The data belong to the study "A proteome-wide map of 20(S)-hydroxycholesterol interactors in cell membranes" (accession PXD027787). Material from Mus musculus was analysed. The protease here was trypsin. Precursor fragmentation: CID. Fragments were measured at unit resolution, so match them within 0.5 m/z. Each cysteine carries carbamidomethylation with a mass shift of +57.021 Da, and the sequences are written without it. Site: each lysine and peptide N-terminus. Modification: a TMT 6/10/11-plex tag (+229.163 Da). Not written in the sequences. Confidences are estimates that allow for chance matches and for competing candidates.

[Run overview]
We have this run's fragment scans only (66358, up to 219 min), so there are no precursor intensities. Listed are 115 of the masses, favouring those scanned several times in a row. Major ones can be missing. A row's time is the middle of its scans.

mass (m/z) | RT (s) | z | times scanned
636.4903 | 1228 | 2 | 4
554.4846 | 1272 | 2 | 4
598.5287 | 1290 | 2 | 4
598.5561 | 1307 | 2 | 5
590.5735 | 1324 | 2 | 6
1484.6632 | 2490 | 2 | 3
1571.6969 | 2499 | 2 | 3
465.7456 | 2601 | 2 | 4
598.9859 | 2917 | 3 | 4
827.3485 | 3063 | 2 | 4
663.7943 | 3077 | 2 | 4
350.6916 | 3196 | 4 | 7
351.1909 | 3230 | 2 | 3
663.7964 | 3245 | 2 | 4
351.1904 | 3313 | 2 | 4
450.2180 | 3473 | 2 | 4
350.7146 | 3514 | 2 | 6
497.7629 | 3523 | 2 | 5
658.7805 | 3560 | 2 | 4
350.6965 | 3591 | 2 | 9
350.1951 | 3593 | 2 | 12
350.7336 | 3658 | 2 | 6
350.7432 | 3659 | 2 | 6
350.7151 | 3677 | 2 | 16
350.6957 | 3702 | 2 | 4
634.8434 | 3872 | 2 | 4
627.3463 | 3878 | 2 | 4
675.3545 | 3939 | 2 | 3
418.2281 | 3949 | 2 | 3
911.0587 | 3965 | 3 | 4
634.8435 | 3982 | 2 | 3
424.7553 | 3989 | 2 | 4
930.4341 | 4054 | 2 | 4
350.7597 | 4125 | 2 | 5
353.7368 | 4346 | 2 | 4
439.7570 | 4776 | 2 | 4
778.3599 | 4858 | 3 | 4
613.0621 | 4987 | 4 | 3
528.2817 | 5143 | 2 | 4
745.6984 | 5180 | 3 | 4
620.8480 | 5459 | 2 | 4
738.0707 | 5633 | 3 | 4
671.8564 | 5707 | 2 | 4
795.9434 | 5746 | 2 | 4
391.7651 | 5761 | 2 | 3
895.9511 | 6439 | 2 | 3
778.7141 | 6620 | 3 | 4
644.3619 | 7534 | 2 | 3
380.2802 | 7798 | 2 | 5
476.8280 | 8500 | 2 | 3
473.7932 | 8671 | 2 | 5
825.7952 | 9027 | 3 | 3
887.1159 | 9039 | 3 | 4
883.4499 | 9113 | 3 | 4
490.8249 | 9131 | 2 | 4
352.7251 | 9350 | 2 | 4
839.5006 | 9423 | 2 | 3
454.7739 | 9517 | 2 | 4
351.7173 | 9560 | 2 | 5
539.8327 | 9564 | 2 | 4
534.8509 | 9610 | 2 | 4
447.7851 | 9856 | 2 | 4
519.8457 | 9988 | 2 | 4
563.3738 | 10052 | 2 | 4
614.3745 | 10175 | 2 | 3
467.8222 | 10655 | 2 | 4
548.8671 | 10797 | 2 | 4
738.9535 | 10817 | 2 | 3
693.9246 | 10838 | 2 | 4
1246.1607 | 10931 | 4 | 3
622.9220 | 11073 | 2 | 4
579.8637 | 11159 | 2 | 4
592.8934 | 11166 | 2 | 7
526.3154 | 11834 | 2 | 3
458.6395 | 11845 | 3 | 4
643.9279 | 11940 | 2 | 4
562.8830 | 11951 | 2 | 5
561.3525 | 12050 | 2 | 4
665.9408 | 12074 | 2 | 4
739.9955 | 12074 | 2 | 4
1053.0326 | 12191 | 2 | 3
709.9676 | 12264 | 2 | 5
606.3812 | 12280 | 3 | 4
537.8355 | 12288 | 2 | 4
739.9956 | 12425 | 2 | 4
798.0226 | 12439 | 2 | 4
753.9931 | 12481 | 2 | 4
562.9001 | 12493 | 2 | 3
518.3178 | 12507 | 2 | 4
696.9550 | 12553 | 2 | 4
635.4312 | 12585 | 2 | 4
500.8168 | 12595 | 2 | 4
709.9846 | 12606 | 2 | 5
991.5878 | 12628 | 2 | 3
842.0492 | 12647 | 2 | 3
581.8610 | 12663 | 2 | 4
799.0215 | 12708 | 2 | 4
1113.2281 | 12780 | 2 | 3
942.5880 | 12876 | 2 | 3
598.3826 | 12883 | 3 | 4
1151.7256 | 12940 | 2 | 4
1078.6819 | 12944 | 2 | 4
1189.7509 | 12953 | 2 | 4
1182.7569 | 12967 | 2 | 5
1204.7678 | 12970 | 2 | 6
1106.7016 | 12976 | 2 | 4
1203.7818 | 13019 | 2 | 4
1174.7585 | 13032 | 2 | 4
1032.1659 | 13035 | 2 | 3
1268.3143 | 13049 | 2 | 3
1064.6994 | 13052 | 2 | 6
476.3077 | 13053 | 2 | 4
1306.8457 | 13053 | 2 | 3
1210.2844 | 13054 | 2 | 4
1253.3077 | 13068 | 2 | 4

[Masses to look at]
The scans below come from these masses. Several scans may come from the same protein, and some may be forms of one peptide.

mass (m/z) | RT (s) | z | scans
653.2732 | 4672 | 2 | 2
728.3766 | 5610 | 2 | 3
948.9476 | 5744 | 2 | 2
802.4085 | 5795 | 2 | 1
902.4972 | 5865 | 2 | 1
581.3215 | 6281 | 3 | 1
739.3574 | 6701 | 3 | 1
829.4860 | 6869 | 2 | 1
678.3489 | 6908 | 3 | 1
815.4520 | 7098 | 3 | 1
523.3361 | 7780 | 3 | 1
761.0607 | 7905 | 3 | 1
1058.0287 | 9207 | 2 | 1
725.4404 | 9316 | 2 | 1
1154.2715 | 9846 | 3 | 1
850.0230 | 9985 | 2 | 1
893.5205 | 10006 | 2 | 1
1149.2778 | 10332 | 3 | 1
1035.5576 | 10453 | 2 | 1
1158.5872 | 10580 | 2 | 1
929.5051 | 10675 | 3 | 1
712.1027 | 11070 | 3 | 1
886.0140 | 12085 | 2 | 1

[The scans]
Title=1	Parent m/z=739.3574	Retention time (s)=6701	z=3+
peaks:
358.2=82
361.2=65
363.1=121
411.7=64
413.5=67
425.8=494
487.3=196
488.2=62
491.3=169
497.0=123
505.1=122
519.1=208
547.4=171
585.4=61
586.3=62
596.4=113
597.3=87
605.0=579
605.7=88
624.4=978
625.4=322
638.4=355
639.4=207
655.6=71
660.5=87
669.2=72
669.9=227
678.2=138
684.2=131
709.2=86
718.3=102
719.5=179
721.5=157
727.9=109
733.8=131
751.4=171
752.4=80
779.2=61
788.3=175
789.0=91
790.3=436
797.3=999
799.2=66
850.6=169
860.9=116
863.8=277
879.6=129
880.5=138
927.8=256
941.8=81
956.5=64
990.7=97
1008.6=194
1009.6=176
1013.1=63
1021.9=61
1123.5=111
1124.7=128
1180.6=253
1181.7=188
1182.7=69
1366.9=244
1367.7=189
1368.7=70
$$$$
Fragment assignments: 363.1 (y3 +TSR), 491.3 (y4 +Q), 638.4 (y5 +F), 751.4 (y6 +L), 879.6 (y7 +Q), 1008.6 (y8 +E), 505.1 (y8^2+), 1123.5 (y9 +D), 1180.6 (y10 +G), 684.2 (y11^2+ +W), 797.3 (y13^2+ +PE), 358.2 (b1 +Q), 487.3 (b2 +E), 624.4 (b3 +H), 721.5 (b4 +P), 361.2 (b4^2+), 850.6 (b5 +E), 425.8 (b5^2+), 547.4 (b7^2+ +WG), 605.0 (b8^2+ +D), 669.2 (b9^2+ +E), 790.3 (b11^2+ +QL), 863.8 (b12^2+ +F), 927.8 (b13^2+ +Q), 1021.9 (b15^2+ +TS), 660.5 (b9-H2O^2+), 596.4 (a3), 488.2 (b2 iso1), 625.4 (b3 iso1), 752.4 (y6 iso1), 1181.7 (y10 iso1)
Interpretation: QEHPEWGDEQLFQTSR 99%
From: Prostaglandin G/H synthase 2 (Ptgs2, Q05769)

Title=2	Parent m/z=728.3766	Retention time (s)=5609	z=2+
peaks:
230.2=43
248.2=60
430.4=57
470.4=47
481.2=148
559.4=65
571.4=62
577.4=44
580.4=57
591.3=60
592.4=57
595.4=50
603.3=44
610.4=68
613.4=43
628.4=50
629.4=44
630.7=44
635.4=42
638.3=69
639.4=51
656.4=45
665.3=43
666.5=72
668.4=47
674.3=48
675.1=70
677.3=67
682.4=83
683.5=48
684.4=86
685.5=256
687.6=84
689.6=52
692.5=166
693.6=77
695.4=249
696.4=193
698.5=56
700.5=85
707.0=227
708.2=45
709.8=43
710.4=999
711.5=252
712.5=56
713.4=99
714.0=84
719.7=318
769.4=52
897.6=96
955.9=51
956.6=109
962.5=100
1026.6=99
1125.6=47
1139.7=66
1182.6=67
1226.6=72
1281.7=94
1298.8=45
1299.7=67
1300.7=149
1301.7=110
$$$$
Fragment assignments: 682.4 (y6), 769.4 (y7 +S), 897.6 (y8 +Q), 1026.6 (y9 +E), 1139.7 (y10 +I), 430.4 (b2 +SI), 559.4 (b3 +E), 687.6 (b4 +Q), 962.5 (b7 +SGM), 1125.6 (b8 +Y), 1182.6 (b9 +G), 1281.7 (b10 +V), 719.7 (precursor-H2O^2+), 683.5 (y6 iso1)
Interpretation: SIEQSGMYGVR 90%
From: Protein CEBPZOS (Cebpzos, Q8BTE5)

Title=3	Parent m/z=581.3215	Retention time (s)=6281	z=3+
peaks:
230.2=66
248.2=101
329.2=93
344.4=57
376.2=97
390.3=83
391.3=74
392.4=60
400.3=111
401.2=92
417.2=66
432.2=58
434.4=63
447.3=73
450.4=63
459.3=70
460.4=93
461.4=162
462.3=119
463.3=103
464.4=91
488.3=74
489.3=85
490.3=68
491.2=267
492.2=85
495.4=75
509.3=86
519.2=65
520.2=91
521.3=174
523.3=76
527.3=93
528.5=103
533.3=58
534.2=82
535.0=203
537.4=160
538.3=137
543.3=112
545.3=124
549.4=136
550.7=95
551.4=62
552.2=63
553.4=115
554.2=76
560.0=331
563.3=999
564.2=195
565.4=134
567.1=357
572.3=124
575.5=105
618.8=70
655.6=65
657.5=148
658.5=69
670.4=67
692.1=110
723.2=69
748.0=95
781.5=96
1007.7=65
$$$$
Fragment assignments: 657.5 (y6), 329.2 (b1 +V), 460.4 (b2 +M), 543.3 (b9^2+), 432.2 (a2), 575.5 (precursor-H2O^3+), 658.5 (y6 iso1)
Interpretation: VMPEPSAGSAQGLLR 90%
From: Transcriptional repressor p66 alpha (Gatad2a, Q8CHY6)

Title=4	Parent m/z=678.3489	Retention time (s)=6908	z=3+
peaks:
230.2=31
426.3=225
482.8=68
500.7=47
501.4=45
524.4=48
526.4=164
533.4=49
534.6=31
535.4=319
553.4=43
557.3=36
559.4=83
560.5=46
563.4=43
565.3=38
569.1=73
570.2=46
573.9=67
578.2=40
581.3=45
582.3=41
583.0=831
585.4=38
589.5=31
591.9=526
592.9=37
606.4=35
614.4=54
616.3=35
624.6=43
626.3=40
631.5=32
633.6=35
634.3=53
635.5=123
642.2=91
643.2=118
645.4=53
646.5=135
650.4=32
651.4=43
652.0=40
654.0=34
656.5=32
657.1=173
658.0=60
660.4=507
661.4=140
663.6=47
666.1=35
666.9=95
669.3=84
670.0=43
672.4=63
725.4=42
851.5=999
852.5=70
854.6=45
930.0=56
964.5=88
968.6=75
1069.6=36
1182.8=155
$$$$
Fragment assignments: 626.3 (y4), 851.5 (y6 +PQ), 426.3 (y6^2+), 964.5 (y7 +L), 482.8 (y7^2+), 533.4 (y8^2+ +T), 725.4 (b5), 854.6 (b6 +E), 968.6 (b7 +N), 1069.6 (b8 +T), 535.4 (b8^2+), 1182.8 (b9 +L), 591.9 (b9^2+), 526.4 (b8-H2O^2+), 583.0 (b9-H2O^2+), 852.5 (y6 iso1)
Interpretation: TPPSLENTLPQCYQR 90%
From: Zinc transporter 7 (Slc30a7, Q9JKN1)

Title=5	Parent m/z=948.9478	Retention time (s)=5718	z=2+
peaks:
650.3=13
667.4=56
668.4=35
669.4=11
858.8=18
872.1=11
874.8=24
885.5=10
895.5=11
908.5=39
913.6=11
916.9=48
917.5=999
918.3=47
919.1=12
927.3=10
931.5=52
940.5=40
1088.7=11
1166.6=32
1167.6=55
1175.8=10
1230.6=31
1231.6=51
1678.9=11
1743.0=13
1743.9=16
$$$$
Fragment assignments: 667.4 (y3 +QYK), 1230.6 (b9)
Interpretation: GECM(ox)STGFDQYK 60%
From: Prostaglandin G/H synthase 2 (Ptgs2, Q05769), if the peptide is right

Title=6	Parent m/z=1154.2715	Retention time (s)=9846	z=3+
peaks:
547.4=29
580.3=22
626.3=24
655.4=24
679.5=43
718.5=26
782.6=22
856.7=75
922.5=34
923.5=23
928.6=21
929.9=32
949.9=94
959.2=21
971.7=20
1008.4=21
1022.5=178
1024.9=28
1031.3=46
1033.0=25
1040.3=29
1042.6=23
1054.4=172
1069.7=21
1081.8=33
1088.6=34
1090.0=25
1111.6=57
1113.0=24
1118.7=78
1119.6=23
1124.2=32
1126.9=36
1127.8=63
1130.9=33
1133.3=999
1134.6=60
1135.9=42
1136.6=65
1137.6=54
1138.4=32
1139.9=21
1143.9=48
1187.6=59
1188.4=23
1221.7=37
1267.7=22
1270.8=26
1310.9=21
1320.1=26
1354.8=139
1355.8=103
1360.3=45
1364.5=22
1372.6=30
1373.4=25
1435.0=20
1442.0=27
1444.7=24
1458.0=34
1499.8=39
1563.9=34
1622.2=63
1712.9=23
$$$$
Fragment assignments: 580.3 (y3 +GFK), 679.5 (y4 +V), 922.5 (y7 +GGE), 1069.7 (y8 +F), 1354.8 (y11 +PST), 856.7 (y12^2+ +K), 949.9 (y13^2+ +W), 1031.3 (y14^2+ +Y), 1143.9 (y16^2+ +PQ), 1458.0 (y22^2+), 547.4 (b3 +GLM(ox)), 718.5 (b5 +GN), 928.6 (b7 +PI), 1088.6 (b8 +C), 1563.9 (b12), 782.6 (b12^2+), 1054.4 (b14^2+ +WK), 1022.5 (y14-H2O^2+ or y14-NH3^2+), 923.5 (y7 iso1), 1355.8 (y11 iso1)
Interpretation: GLM(ox)GNPICSPQYWKPSTFGGEVGFK 99%
From: Prostaglandin G/H synthase 2 (Ptgs2, Q05769)

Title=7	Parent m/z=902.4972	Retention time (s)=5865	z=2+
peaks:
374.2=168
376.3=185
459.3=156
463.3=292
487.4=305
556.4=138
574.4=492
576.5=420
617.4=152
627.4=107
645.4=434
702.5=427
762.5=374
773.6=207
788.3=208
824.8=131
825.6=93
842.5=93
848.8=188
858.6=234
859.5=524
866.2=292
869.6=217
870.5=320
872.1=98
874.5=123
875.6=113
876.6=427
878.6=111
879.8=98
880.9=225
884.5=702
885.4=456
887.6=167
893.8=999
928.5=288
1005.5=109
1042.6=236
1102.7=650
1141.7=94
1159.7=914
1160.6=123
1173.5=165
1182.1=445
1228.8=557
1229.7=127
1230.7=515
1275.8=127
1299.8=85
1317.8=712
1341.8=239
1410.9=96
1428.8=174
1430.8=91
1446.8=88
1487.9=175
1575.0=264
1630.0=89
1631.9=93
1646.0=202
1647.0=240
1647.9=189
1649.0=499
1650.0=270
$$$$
Fragment assignments: 376.3 (y1 +K), 463.3 (y2 +S), 576.5 (y3 +L), 762.5 (y5 +GE), 876.6 (y6 +N), 1005.5 (y7 +E), 1102.7 (y8 +P), 1159.7 (y9 +G), 1230.7 (y10 +A), 1317.8 (y11 +S), 1430.8 (y12 +L), 1487.9 (y13 +G), 374.2 (b2 +SG), 487.4 (b3 +L), 574.4 (b4 +S), 645.4 (b5 +A), 702.5 (b6 +G), 928.5 (b8 +PE), 1042.6 (b9 +N), 1228.8 (b11 +GE), 1341.8 (b12 +L), 1428.8 (b13 +S), 858.6 (y6-H2O), 859.5 (y6-NH3), 556.4 (b4-H2O), 627.4 (b5-H2O), 459.3 (a3), 617.4 (a5), 893.8 (precursor-H2O^2+), 1160.6 (y9 iso1), 1229.7 (b11 iso1)
Interpretation: SGLSAGPENGELSK 99%
From: Signal recognition particle receptor subunit alpha (Srpra, Q9DBG7)

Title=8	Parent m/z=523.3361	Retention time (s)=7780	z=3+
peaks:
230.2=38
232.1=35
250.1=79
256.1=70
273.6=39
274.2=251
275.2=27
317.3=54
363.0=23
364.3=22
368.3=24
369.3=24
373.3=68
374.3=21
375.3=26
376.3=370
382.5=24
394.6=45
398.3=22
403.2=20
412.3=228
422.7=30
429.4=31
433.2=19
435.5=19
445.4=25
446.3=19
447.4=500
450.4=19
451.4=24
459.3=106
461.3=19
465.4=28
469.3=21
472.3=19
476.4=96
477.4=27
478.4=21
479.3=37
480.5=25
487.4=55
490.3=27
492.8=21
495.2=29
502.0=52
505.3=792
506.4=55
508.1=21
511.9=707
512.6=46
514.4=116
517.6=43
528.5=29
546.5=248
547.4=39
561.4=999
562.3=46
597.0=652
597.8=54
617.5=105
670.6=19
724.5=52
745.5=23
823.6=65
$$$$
Fragment assignments: 376.3 (y1 +K), 447.4 (y2 +A), 546.5 (y3 +V), 617.5 (y4 +A), 745.5 (y5 +Q), 373.3 (y5^2+), 724.5 (b5), 823.6 (b6 +V), 412.3 (b6^2+), 476.4 (b7^2+ +Q), 511.9 (b8^2+ +A), 561.4 (b9^2+ +V), 597.0 (b10^2+ +A), 429.4 (y2-H2O), 547.4 (y3 iso1)
Interpretation: NVPIAVQAVAK 99%
From: Prostaglandin G/H synthase 2 (Ptgs2, Q05769)

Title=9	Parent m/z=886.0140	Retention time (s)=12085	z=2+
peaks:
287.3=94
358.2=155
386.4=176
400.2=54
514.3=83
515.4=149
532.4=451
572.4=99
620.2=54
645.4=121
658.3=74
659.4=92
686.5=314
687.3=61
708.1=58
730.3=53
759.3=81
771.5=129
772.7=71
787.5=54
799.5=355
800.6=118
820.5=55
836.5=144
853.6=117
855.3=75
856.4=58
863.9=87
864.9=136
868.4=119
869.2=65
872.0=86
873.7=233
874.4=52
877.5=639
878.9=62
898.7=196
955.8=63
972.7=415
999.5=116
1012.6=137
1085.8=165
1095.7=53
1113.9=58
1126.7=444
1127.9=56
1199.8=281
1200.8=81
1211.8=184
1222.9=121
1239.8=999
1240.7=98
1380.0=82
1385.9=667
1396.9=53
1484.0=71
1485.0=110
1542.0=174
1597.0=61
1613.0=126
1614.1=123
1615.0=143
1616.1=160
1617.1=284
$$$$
Fragment assignments: 532.4 (y4), 645.4 (y5 +I), 873.7 (y7 +NN), 972.7 (y8 +V), 1085.8 (y9 +I), 1199.8 (y10 +N), 1385.9 (y11 +W), 1485.0 (y12 +V), 287.3 (b1 +G), 386.4 (b2 +V), 572.4 (b3 +W), 686.5 (b4 +N), 799.5 (b5 +I), 898.7 (b6 +V), 1012.6 (b7 +N), 1126.7 (b8 +N), 1239.8 (b9 +I), 1484.0 (b11 +PF), 1597.0 (b12 +L), 515.4 (y4-NH3), 955.8 (y8-NH3), 358.2 (a2), 771.5 (a5), 1211.8 (a9), 687.3 (b4 iso1), 800.6 (b5 iso1), 1200.8 (y10 iso1), 1240.7 (b9 iso1)
Interpretation: GVWNIVNNIPFLR 99%
From: Prostaglandin G/H synthase 2 (Ptgs2, Q05769)

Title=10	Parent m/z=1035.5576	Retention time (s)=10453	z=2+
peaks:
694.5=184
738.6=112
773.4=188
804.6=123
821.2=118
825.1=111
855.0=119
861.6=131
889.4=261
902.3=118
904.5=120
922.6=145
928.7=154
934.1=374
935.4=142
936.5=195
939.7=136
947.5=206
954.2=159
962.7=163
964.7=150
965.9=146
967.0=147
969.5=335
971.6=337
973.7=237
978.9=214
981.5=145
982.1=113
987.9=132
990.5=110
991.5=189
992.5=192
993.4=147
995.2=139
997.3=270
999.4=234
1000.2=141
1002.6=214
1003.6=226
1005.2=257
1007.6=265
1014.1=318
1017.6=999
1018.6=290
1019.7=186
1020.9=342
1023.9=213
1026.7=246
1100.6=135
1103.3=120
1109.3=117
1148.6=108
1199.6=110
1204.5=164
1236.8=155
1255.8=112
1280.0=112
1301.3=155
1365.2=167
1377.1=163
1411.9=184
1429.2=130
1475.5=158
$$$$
Fragment assignments: 694.5 (y5), 922.6 (y7 +LD), 1411.9 (y11), 1148.6 (b8), 1017.6 (b7-H2O), 1026.7 (precursor-H2O^2+), 1018.6 (b7-H2O iso1)
Interpretation: TTQVTQFILDNYIER 60%
From: ATP-dependent DNA/RNA helicase DHX36 (Dhx36, Q8VHK9), if the peptide is right

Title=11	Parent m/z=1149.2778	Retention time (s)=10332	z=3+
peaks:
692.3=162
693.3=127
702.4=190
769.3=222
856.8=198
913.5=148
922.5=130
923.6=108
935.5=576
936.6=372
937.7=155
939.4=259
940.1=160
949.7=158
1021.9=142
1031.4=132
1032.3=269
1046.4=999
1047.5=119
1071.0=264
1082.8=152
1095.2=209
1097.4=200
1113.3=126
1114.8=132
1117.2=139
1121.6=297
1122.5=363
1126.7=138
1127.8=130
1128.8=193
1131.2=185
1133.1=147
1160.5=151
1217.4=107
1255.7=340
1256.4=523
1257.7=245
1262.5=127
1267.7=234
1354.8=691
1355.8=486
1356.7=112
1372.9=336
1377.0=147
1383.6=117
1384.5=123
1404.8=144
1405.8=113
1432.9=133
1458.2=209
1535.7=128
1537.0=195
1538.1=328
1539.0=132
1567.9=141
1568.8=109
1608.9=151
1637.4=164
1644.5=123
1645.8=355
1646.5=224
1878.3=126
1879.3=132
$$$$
Fragment assignments: 922.5 (y7), 1257.7 (y10 +STF), 1354.8 (y11 +P), 856.8 (y12^2+ +K), 949.7 (y13^2+ +W), 1031.4 (y14^2+ +Y), 1458.2 (y22^2+), 702.4 (b5), 1256.4 (b10), 1384.5 (b11 +Q), 1046.4 (b14^2+ +YWK), 1262.5 (b18^2+), 1383.6 (b21^2+ +GGE), 1535.7 (b24^2+ +VGF), 1355.8 (y11 iso1)
Interpretation: GLMGNPICSPQYWKPSTFGGEVGFK isolated at M+1 90%; else GLMGN(deam)PICSPQYWKPSTFGGEVGFK 5%
A deamidated peptide is hard to tell from a heavier isotope of the unmodified one.
From: Prostaglandin G/H synthase 2 (Ptgs2, Q05769)

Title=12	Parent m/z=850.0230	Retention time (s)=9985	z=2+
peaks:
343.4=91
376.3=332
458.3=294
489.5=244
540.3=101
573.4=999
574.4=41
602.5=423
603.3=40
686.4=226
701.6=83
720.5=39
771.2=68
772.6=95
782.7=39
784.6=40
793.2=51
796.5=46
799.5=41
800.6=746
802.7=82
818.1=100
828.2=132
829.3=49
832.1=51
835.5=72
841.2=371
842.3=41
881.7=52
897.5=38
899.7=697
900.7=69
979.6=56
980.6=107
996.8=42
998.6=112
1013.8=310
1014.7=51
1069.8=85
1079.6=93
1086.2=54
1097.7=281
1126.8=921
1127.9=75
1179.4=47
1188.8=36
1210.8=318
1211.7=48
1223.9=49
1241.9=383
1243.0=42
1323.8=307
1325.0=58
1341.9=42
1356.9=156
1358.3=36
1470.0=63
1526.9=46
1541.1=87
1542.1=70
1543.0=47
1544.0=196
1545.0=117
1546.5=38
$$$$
Fragment assignments: 376.3 (y1 +K), 489.5 (y2 +I), 602.5 (y3 +L), 701.6 (y4 +V), 802.7 (y5 +T), 899.7 (y6 +P), 1013.8 (y7 +N), 1126.8 (y8 +I), 1241.9 (y9 +D), 1356.9 (y10 +D), 343.4 (b1 +L), 458.3 (b2 +D), 573.4 (b3 +D), 686.4 (b4 +I), 800.6 (b5 +N), 897.5 (b6 +P), 998.6 (b7 +T), 1097.7 (b8 +V), 1210.8 (b9 +L), 1323.8 (b10 +I), 784.6 (y5-H2O), 881.7 (y6-H2O), 996.8 (y7-NH3), 1223.9 (y9-H2O), 980.6 (b7-H2O), 1079.6 (b8-H2O), 772.6 (a5), 1069.8 (a8), 841.2 (precursor-H2O^2+), 574.4 (b3 iso1), 900.7 (y6 iso1), 1014.7 (y7 iso1), 1127.9 (y8 iso1), 1211.7 (b9 iso1), 1243.0 (y9 iso1), 1325.0 (b10 iso1)
Interpretation: LDDINPTVLIK 99%
From: Prostaglandin G/H synthase 2 (Ptgs2, Q05769)

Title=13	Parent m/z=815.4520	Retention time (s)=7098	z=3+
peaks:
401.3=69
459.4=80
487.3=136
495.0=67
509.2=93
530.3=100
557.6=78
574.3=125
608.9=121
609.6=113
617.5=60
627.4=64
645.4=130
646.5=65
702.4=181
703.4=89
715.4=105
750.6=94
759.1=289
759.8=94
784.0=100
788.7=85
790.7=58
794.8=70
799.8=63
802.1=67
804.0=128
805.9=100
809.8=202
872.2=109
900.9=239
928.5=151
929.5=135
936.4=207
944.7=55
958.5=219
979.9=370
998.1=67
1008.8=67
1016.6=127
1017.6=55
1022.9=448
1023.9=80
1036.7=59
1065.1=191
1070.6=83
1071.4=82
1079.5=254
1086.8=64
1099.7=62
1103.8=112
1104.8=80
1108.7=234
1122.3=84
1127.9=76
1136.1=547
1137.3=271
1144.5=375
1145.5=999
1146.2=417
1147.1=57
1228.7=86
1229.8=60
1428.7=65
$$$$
Against scan 7, this peptide measures about 640.35 Da heavier. The peaks in common include scan 7's b3, b4, b5, b6, b8, b11 and b13. Shifted by that mass: that scan's y1 to 1016.6 (y6 here).
Fragment assignments: 401.3 (y3 +LIR), 530.3 (y4 +E), 1016.6 (y6 +KE), 608.9 (y8^2+ +LS), 759.1 (y11^2+ +NGE), 872.2 (y13^2+ +PE), 900.9 (y14^2+ +G), 936.4 (y15^2+ +A), 979.9 (y16^2+ +S), 1065.1 (y18^2+ +GL), 487.3 (b3 +SGL), 574.3 (b4 +S), 645.4 (b5 +A), 702.4 (b6 +G), 928.5 (b8 +PE), 1099.7 (b10 +NG), 1228.7 (b11 +E), 1428.7 (b13 +LS), 958.5 (b15^2+ +KE), 1022.9 (b16^2+ +E), 1079.5 (b17^2+ +L), 627.4 (b5-H2O), 617.5 (a5), 809.8 (precursor-H2O^3+), 646.5 (b5 iso1), 703.4 (b6 iso1), 1017.6 (y6 iso1), 1229.8 (b11 iso1)
Interpretation: SGLSAGPENGELSKEELIR 99%
From: Signal recognition particle receptor subunit alpha (Srpra, Q9DBG7)

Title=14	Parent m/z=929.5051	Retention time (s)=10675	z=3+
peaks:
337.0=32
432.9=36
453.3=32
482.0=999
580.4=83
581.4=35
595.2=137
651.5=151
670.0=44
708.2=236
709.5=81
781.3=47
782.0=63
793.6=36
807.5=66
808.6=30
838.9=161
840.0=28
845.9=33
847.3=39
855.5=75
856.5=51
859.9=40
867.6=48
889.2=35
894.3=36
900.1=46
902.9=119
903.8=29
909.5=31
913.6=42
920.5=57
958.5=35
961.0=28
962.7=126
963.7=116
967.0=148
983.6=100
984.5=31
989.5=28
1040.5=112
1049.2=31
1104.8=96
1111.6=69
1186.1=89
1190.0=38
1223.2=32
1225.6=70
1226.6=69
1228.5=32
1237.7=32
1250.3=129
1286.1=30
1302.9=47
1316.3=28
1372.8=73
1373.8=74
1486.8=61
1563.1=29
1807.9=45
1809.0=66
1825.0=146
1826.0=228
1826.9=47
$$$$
Fragment assignments: 580.4 (y4), 855.5 (y6 +FQ), 983.6 (y7 +Q), 1111.6 (y8 +Q), 1225.6 (y9 +N), 1372.8 (y10 +F), 1825.0 (y14), 962.7 (b4), 482.0 (b4^2+), 595.2 (b6^2+ +PE), 651.5 (b7^2+ +L), 708.2 (b8^2+ +L), 838.9 (b10^2+ +FN), 902.9 (b11^2+ +Q), 967.0 (b12^2+ +Q), 1040.5 (b13^2+ +F), 1186.1 (b15^2+ +QY), 581.4 (y4 iso1), 856.5 (y6 iso1), 984.5 (y7 iso1), 1373.8 (y10 iso1)
Interpretation: LKFDPELLFNQQFQYQNR 99%
From: Prostaglandin G/H synthase 2 (Ptgs2, Q05769)

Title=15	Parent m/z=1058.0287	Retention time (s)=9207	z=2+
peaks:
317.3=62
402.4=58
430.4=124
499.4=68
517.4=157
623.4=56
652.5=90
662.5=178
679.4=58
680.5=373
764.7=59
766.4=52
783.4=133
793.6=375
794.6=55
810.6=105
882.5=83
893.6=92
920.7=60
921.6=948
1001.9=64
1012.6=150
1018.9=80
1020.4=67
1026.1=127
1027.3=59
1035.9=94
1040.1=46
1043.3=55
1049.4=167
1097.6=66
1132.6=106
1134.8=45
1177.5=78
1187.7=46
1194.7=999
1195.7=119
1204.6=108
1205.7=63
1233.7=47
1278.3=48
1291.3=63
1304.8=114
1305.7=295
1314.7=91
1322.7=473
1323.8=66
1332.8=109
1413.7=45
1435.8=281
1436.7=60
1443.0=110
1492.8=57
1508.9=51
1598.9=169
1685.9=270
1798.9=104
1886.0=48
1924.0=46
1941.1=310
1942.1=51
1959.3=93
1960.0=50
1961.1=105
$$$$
Fragment assignments: 623.4 (y4), 783.4 (y5 +C), 882.5 (y6 +V), 1097.6 (y8 +NT), 1194.7 (y9 +P), 1322.7 (y10 +Q), 1435.8 (y11 +I), 1598.9 (y12 +Y), 1685.9 (y13 +S), 1798.9 (y14 +I), 317.3 (b1 +S), 430.4 (b2 +I), 517.4 (b3 +S), 680.5 (b4 +Y), 793.6 (b5 +I), 921.6 (b6 +Q), 1132.6 (b8 +PN), 1233.7 (b9 +T), 1332.8 (b10 +V), 1492.8 (b11 +C), 1941.1 (b14 +FWD), 766.4 (y5-NH3), 1177.5 (y9-NH3), 1305.7 (y10-NH3), 499.4 (b3-H2O), 662.5 (b4-H2O), 1314.7 (b10-H2O), 1924.0 (b14-NH3), 402.4 (a2), 652.5 (a4), 893.6 (a6), 1304.8 (y10-H2O or a10), 1049.4 (precursor-H2O^2+), 794.6 (b5 iso1), 1195.7 (y9 iso1), 1323.8 (y10 iso1), 1436.7 (y11 iso1), 1942.1 (b14 iso1)
Interpretation: SISYIQPNTVCFWDR 99%
From: Myeloid-associated differentiation marker (Myadm, O35682)

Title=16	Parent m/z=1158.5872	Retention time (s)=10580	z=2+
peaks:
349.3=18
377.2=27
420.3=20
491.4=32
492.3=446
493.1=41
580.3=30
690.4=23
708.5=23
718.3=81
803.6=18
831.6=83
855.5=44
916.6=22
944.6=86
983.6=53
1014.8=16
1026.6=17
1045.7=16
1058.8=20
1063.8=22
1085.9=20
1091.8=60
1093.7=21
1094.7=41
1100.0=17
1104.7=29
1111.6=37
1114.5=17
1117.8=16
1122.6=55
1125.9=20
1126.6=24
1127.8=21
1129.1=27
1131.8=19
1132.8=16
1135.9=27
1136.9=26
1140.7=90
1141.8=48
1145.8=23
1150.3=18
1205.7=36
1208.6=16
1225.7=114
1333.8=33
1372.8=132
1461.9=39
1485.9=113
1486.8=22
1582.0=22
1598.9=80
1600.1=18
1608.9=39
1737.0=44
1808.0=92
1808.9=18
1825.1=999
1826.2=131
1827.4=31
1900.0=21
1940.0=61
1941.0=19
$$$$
Relative to scan 14, this peptide measures about 470.33 Da lighter. Shared peaks include that scan's y4, y6, y7, y8, y9, y10 and y14. Shifted by that mass: scan 14's b4 to 492.3 (b2 here).
Fragment assignments: 580.3 (y4), 708.5 (y5 +Q), 855.5 (y6 +F), 983.6 (y7 +Q), 1111.6 (y8 +Q), 1225.7 (y9 +N), 1372.8 (y10 +F), 1485.9 (y11 +L), 1598.9 (y12 +L), 1825.1 (y14 +PE), 1940.0 (y15 +D), 377.2 (b1 +F), 492.3 (b2 +D), 718.3 (b4 +PE), 831.6 (b5 +L), 944.6 (b6 +L), 1091.8 (b7 +F), 1205.7 (b8 +N), 1333.8 (b9 +Q), 1461.9 (b10 +Q), 1608.9 (b11 +F), 1737.0 (b12 +Q), 1900.0 (b13 +Y), 1093.7 (y8-H2O), 1094.7 (y8-NH3), 1582.0 (y12-NH3), 1808.0 (y14-NH3), 916.6 (a6), 1063.8 (a7), 1486.8 (y11 iso1), 1600.1 (y12 iso1), 1808.9 (y14-NH3 iso1), 1826.2 (y14 iso1), 1941.0 (y15 iso1)
Interpretation: FDPELLFNQQFQYQNR 99%
From: Prostaglandin G/H synthase 2 (Ptgs2, Q05769)

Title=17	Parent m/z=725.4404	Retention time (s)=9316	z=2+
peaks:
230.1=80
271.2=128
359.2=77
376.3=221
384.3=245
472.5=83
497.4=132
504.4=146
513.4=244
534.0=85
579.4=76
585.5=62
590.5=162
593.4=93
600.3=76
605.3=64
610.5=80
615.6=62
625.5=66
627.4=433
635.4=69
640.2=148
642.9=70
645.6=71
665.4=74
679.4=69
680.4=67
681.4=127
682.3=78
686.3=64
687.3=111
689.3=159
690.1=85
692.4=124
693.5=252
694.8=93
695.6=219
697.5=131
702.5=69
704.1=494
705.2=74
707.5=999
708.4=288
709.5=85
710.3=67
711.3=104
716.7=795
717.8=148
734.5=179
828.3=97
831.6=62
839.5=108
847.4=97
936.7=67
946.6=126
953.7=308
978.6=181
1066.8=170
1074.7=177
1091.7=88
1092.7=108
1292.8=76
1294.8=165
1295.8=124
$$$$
Fragment assignments: 376.3 (y1 +K), 504.4 (y2 +Q), 831.6 (y5 +DLV), 978.6 (y6 +F), 1091.7 (y7 +I), 359.2 (b1 +E), 472.5 (b2 +I), 734.5 (b4 +FD), 847.4 (b5 +L), 946.6 (b6 +V), 1074.7 (b7 +Q), 585.5 (y3-H2O), 716.7 (precursor-H2O^2+)
Interpretation: EIFDLVQK 99%
From: E3 ubiquitin-protein ligase RNF149 (Rnf149, Q3U2C5)

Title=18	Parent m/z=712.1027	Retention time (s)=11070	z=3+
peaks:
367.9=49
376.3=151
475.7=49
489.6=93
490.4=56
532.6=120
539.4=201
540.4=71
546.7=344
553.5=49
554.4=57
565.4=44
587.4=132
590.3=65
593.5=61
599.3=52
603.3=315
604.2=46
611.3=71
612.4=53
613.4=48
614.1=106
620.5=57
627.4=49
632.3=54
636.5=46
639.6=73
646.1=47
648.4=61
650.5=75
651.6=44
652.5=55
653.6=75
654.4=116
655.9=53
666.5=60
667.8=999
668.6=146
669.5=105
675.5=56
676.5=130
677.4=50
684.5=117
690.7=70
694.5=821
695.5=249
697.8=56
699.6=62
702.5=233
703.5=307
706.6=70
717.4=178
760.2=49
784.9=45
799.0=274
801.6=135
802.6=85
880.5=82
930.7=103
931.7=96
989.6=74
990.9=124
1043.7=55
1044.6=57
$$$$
Fragment assignments: 376.3 (y1 +K), 539.4 (y2 +Y), 702.5 (y3 +Y), 801.6 (y4 +V), 930.7 (y5 +E), 1043.7 (y6 +L), 652.5 (y8^2+ +FI), 587.4 (b1 +K), 546.7 (b5^2+), 603.3 (b6^2+ +L), 667.8 (b7^2+ +E), 717.4 (b8^2+ +V), 880.5 (b10^2+ +YY), 684.5 (y3-H2O), 706.6 (a2), 540.4 (y2 iso1), 802.6 (y4 iso1)
Interpretation: KFPFILEVYYK 99%
From: Protein CEBPZOS (Cebpzos, Q8BTE5)

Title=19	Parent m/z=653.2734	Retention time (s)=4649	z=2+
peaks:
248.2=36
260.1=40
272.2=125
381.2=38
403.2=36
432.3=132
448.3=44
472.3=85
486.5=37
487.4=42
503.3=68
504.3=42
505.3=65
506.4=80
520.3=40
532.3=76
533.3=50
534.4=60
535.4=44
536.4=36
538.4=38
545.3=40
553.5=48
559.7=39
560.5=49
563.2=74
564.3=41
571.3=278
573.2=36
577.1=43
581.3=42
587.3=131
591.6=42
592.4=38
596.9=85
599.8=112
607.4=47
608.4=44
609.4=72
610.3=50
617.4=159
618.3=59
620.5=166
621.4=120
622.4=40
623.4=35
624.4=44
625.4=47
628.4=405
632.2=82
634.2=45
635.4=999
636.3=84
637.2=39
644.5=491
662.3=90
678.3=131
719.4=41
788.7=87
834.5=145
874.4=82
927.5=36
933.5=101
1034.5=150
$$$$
Fragment assignments: nothing assigned
Interpretation: no confident match

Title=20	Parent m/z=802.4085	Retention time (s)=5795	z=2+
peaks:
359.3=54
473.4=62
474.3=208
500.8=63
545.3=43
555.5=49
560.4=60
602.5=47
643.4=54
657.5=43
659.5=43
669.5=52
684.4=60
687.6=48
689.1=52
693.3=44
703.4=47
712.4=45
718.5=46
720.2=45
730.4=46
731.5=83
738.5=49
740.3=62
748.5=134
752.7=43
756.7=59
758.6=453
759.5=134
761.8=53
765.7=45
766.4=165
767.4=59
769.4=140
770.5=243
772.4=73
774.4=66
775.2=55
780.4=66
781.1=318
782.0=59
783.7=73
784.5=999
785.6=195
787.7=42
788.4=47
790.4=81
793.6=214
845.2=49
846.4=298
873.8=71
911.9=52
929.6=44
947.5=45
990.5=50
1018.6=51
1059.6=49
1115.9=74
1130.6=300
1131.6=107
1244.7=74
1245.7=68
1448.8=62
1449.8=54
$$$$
Fragment assignments: 473.4 (y5), 657.5 (y7 +AL), 758.6 (y8 +T), 1059.6 (y11 +GED), 1130.6 (y12 +A), 359.3 (b1 +E), 474.3 (b2 +D), 545.3 (b3 +A), 602.5 (b4 +G), 731.5 (b5 +E), 846.4 (b6 +D), 947.5 (b7 +T), 1018.6 (b8 +A), 1244.7 (b10 +LL), 929.6 (b7-H2O), 703.4 (a5), 990.5 (a8), 793.6 (precursor-H2O^2+), 759.5 (y8 iso1)
Interpretation: EDAGEDTALLGAGR 99%
From: E3 ubiquitin-protein ligase RNF149 (Rnf149, Q3U2C5)

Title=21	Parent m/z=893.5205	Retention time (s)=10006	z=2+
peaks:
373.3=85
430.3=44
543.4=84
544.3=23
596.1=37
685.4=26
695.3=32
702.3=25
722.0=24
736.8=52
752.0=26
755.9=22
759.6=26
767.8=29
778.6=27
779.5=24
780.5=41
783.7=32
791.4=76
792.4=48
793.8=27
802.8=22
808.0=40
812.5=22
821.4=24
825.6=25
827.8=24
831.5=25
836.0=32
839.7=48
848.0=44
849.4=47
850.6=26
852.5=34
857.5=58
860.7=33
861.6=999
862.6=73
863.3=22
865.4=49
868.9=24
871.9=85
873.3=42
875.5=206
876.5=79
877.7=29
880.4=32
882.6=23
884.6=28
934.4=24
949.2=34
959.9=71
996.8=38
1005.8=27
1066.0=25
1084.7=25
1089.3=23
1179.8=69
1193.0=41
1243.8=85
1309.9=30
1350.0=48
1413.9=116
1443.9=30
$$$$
Fragment assignments: 373.3 (y3 +PTR), 1243.8 (y11), 1443.9 (y13 +SI), 430.3 (b2 +LS), 543.4 (b3 +I), 1084.7 (b8), 1413.9 (b11 +TLD), 685.4 (y6-NH3), 882.6 (y8-H2O), 884.6 (precursor-H2O^2+), 544.3 (b3 iso1)
Interpretation: LSIPVM(ox)VVTLDPTR 90%
From: Membralin (Tmem259, Q8CIV2)

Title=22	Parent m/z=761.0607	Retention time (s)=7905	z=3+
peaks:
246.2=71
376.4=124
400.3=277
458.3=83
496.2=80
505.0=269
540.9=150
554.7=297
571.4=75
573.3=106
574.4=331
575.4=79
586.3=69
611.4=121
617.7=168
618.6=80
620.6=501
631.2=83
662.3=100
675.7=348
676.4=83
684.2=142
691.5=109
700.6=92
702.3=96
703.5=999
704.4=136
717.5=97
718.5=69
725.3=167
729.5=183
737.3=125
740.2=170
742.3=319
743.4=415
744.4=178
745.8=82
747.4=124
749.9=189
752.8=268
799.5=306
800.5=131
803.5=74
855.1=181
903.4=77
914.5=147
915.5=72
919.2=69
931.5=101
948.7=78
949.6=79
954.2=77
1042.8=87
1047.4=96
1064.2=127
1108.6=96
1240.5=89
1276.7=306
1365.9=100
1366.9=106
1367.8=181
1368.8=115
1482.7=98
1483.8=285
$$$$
Fragment assignments: 376.4 (y1 +K), 574.4 (y3 +PT), 799.5 (y5 +PQ), 400.3 (y5^2+), 914.5 (y6 +D), 1042.8 (y7 +Q), 571.4 (y8^2+ +V), 745.8 (y11^2+ +SFN), 691.5 (b4), 620.6 (b9^2+), 1367.8 (b10 +Q), 1482.7 (b11 +D), 742.3 (b11^2+), 903.4 (b14^2+ +PQP), 611.4 (b9-H2O^2+), 675.7 (b10-H2O^2+), 702.3 (y4 or y10^2+), 575.4 (y3 iso1), 800.5 (y5 iso1), 915.5 (y6 iso1), 1368.8 (b10 iso1)
Interpretation: GCPFTSFNVQDPQPTK 99%
From: Prostaglandin G/H synthase 2 (Ptgs2, Q05769)

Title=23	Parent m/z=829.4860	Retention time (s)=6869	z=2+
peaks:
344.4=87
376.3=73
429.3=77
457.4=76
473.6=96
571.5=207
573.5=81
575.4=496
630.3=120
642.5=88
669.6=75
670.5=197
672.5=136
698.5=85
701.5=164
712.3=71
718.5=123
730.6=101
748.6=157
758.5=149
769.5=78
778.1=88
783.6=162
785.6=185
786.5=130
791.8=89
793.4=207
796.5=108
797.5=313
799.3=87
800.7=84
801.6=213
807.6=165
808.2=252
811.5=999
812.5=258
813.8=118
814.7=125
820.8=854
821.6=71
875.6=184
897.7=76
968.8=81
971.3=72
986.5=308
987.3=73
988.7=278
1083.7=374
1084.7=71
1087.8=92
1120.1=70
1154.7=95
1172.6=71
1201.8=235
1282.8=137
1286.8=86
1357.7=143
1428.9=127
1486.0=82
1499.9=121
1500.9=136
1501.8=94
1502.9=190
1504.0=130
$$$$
Fragment assignments: 376.3 (y1 +K), 575.4 (y3 +AQ), 875.6 (y6 +NAD), 988.7 (y7 +L), 1087.8 (y8 +V), 1201.8 (y9 +N), 344.4 (b1 +N), 457.4 (b2 +I), 571.5 (b3 +N), 670.5 (b4 +V), 783.6 (b5 +L), 897.7 (b6 +N), 968.8 (b7 +A), 1083.7 (b8 +D), 1154.7 (b9 +A), 1282.8 (b10 +Q), 672.5 (y4-H2O), 642.5 (a4), 820.8 (precursor-H2O^2+), 1084.7 (b8 iso1)
Interpretation: NINVLNADAQK 99%
From: Golgi membrane protein 1 (Golm1, Q91XA2)

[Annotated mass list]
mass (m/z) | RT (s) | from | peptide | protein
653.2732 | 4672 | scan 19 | unassigned | -
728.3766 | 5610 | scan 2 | SIEQSGMYGVR | Cebpzos
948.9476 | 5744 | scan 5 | GECM(ox)STGFDQYK (uncertain) | Ptgs2, if the peptide is right
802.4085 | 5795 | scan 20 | EDAGEDTALLGAGR | Rnf149
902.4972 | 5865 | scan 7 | SGLSAGPENGELSK | Srpra
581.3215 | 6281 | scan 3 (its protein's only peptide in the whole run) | VMPEPSAGSAQGLLR | Gatad2a (rests on one peptide)
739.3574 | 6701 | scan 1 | QEHPEWGDEQLFQTSR | Ptgs2
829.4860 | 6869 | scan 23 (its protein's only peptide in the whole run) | NINVLNADAQK | Golm1 (rests on one peptide)
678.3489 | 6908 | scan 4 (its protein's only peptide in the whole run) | TPPSLENTLPQCYQR | Slc30a7 (rests on one peptide)
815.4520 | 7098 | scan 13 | SGLSAGPENGELSKEELIR | Srpra
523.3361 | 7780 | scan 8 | NVPIAVQAVAK | Ptgs2
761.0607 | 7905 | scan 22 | GCPFTSFNVQDPQPTK | Ptgs2
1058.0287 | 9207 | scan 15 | SISYIQPNTVCFWDR | Myadm
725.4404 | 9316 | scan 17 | EIFDLVQK | Rnf149
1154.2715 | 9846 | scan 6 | GLM(ox)GNPICSPQYWKPSTFGGEVGFK | Ptgs2
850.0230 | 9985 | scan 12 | LDDINPTVLIK | Ptgs2
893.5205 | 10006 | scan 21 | LSIPVM(ox)VVTLDPTR | Tmem259
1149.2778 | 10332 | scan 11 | GLMGNPICSPQYWKPSTFGGEVGFK isolated at M+1 | Ptgs2
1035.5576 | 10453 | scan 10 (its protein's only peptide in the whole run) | TTQVTQFILDNYIER (uncertain) | Dhx36, if the peptide is right (rests on one peptide)
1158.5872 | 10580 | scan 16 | FDPELLFNQQFQYQNR | Ptgs2
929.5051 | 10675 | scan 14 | LKFDPELLFNQQFQYQNR | Ptgs2
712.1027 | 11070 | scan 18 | KFPFILEVYYK | Cebpzos
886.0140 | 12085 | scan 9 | GVWNIVNNIPFLR | Ptgs2

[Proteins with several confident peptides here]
- Scans 1, 6, 8, 9, 11, 12, 14, 16 and 22: 8 peptides of Prostaglandin G/H synthase 2 (Ptgs2, Q05769). These scans cover residues 83-95, 304-319, 345-362, 425-435, 519-543, 560-575 and 588-598 of its 604 residues. Scan 5 may belong here too.
- Scans 2 and 18: 2 peptides of Protein CEBPZOS (Cebpzos, Q8BTE5). These scans cover residues 47-68 of its 80 residues.
- Scans 7 and 13: 2 peptides of Signal recognition particle receptor subunit alpha (Srpra, Q9DBG7). These scans cover residues 192-210 of its 636 residues.
- Scans 17 and 20: 2 peptides of E3 ubiquitin-protein ligase RNF149 (Rnf149, Q3U2C5). These scans cover residues 166-173 and 371-384 of its 394 residues.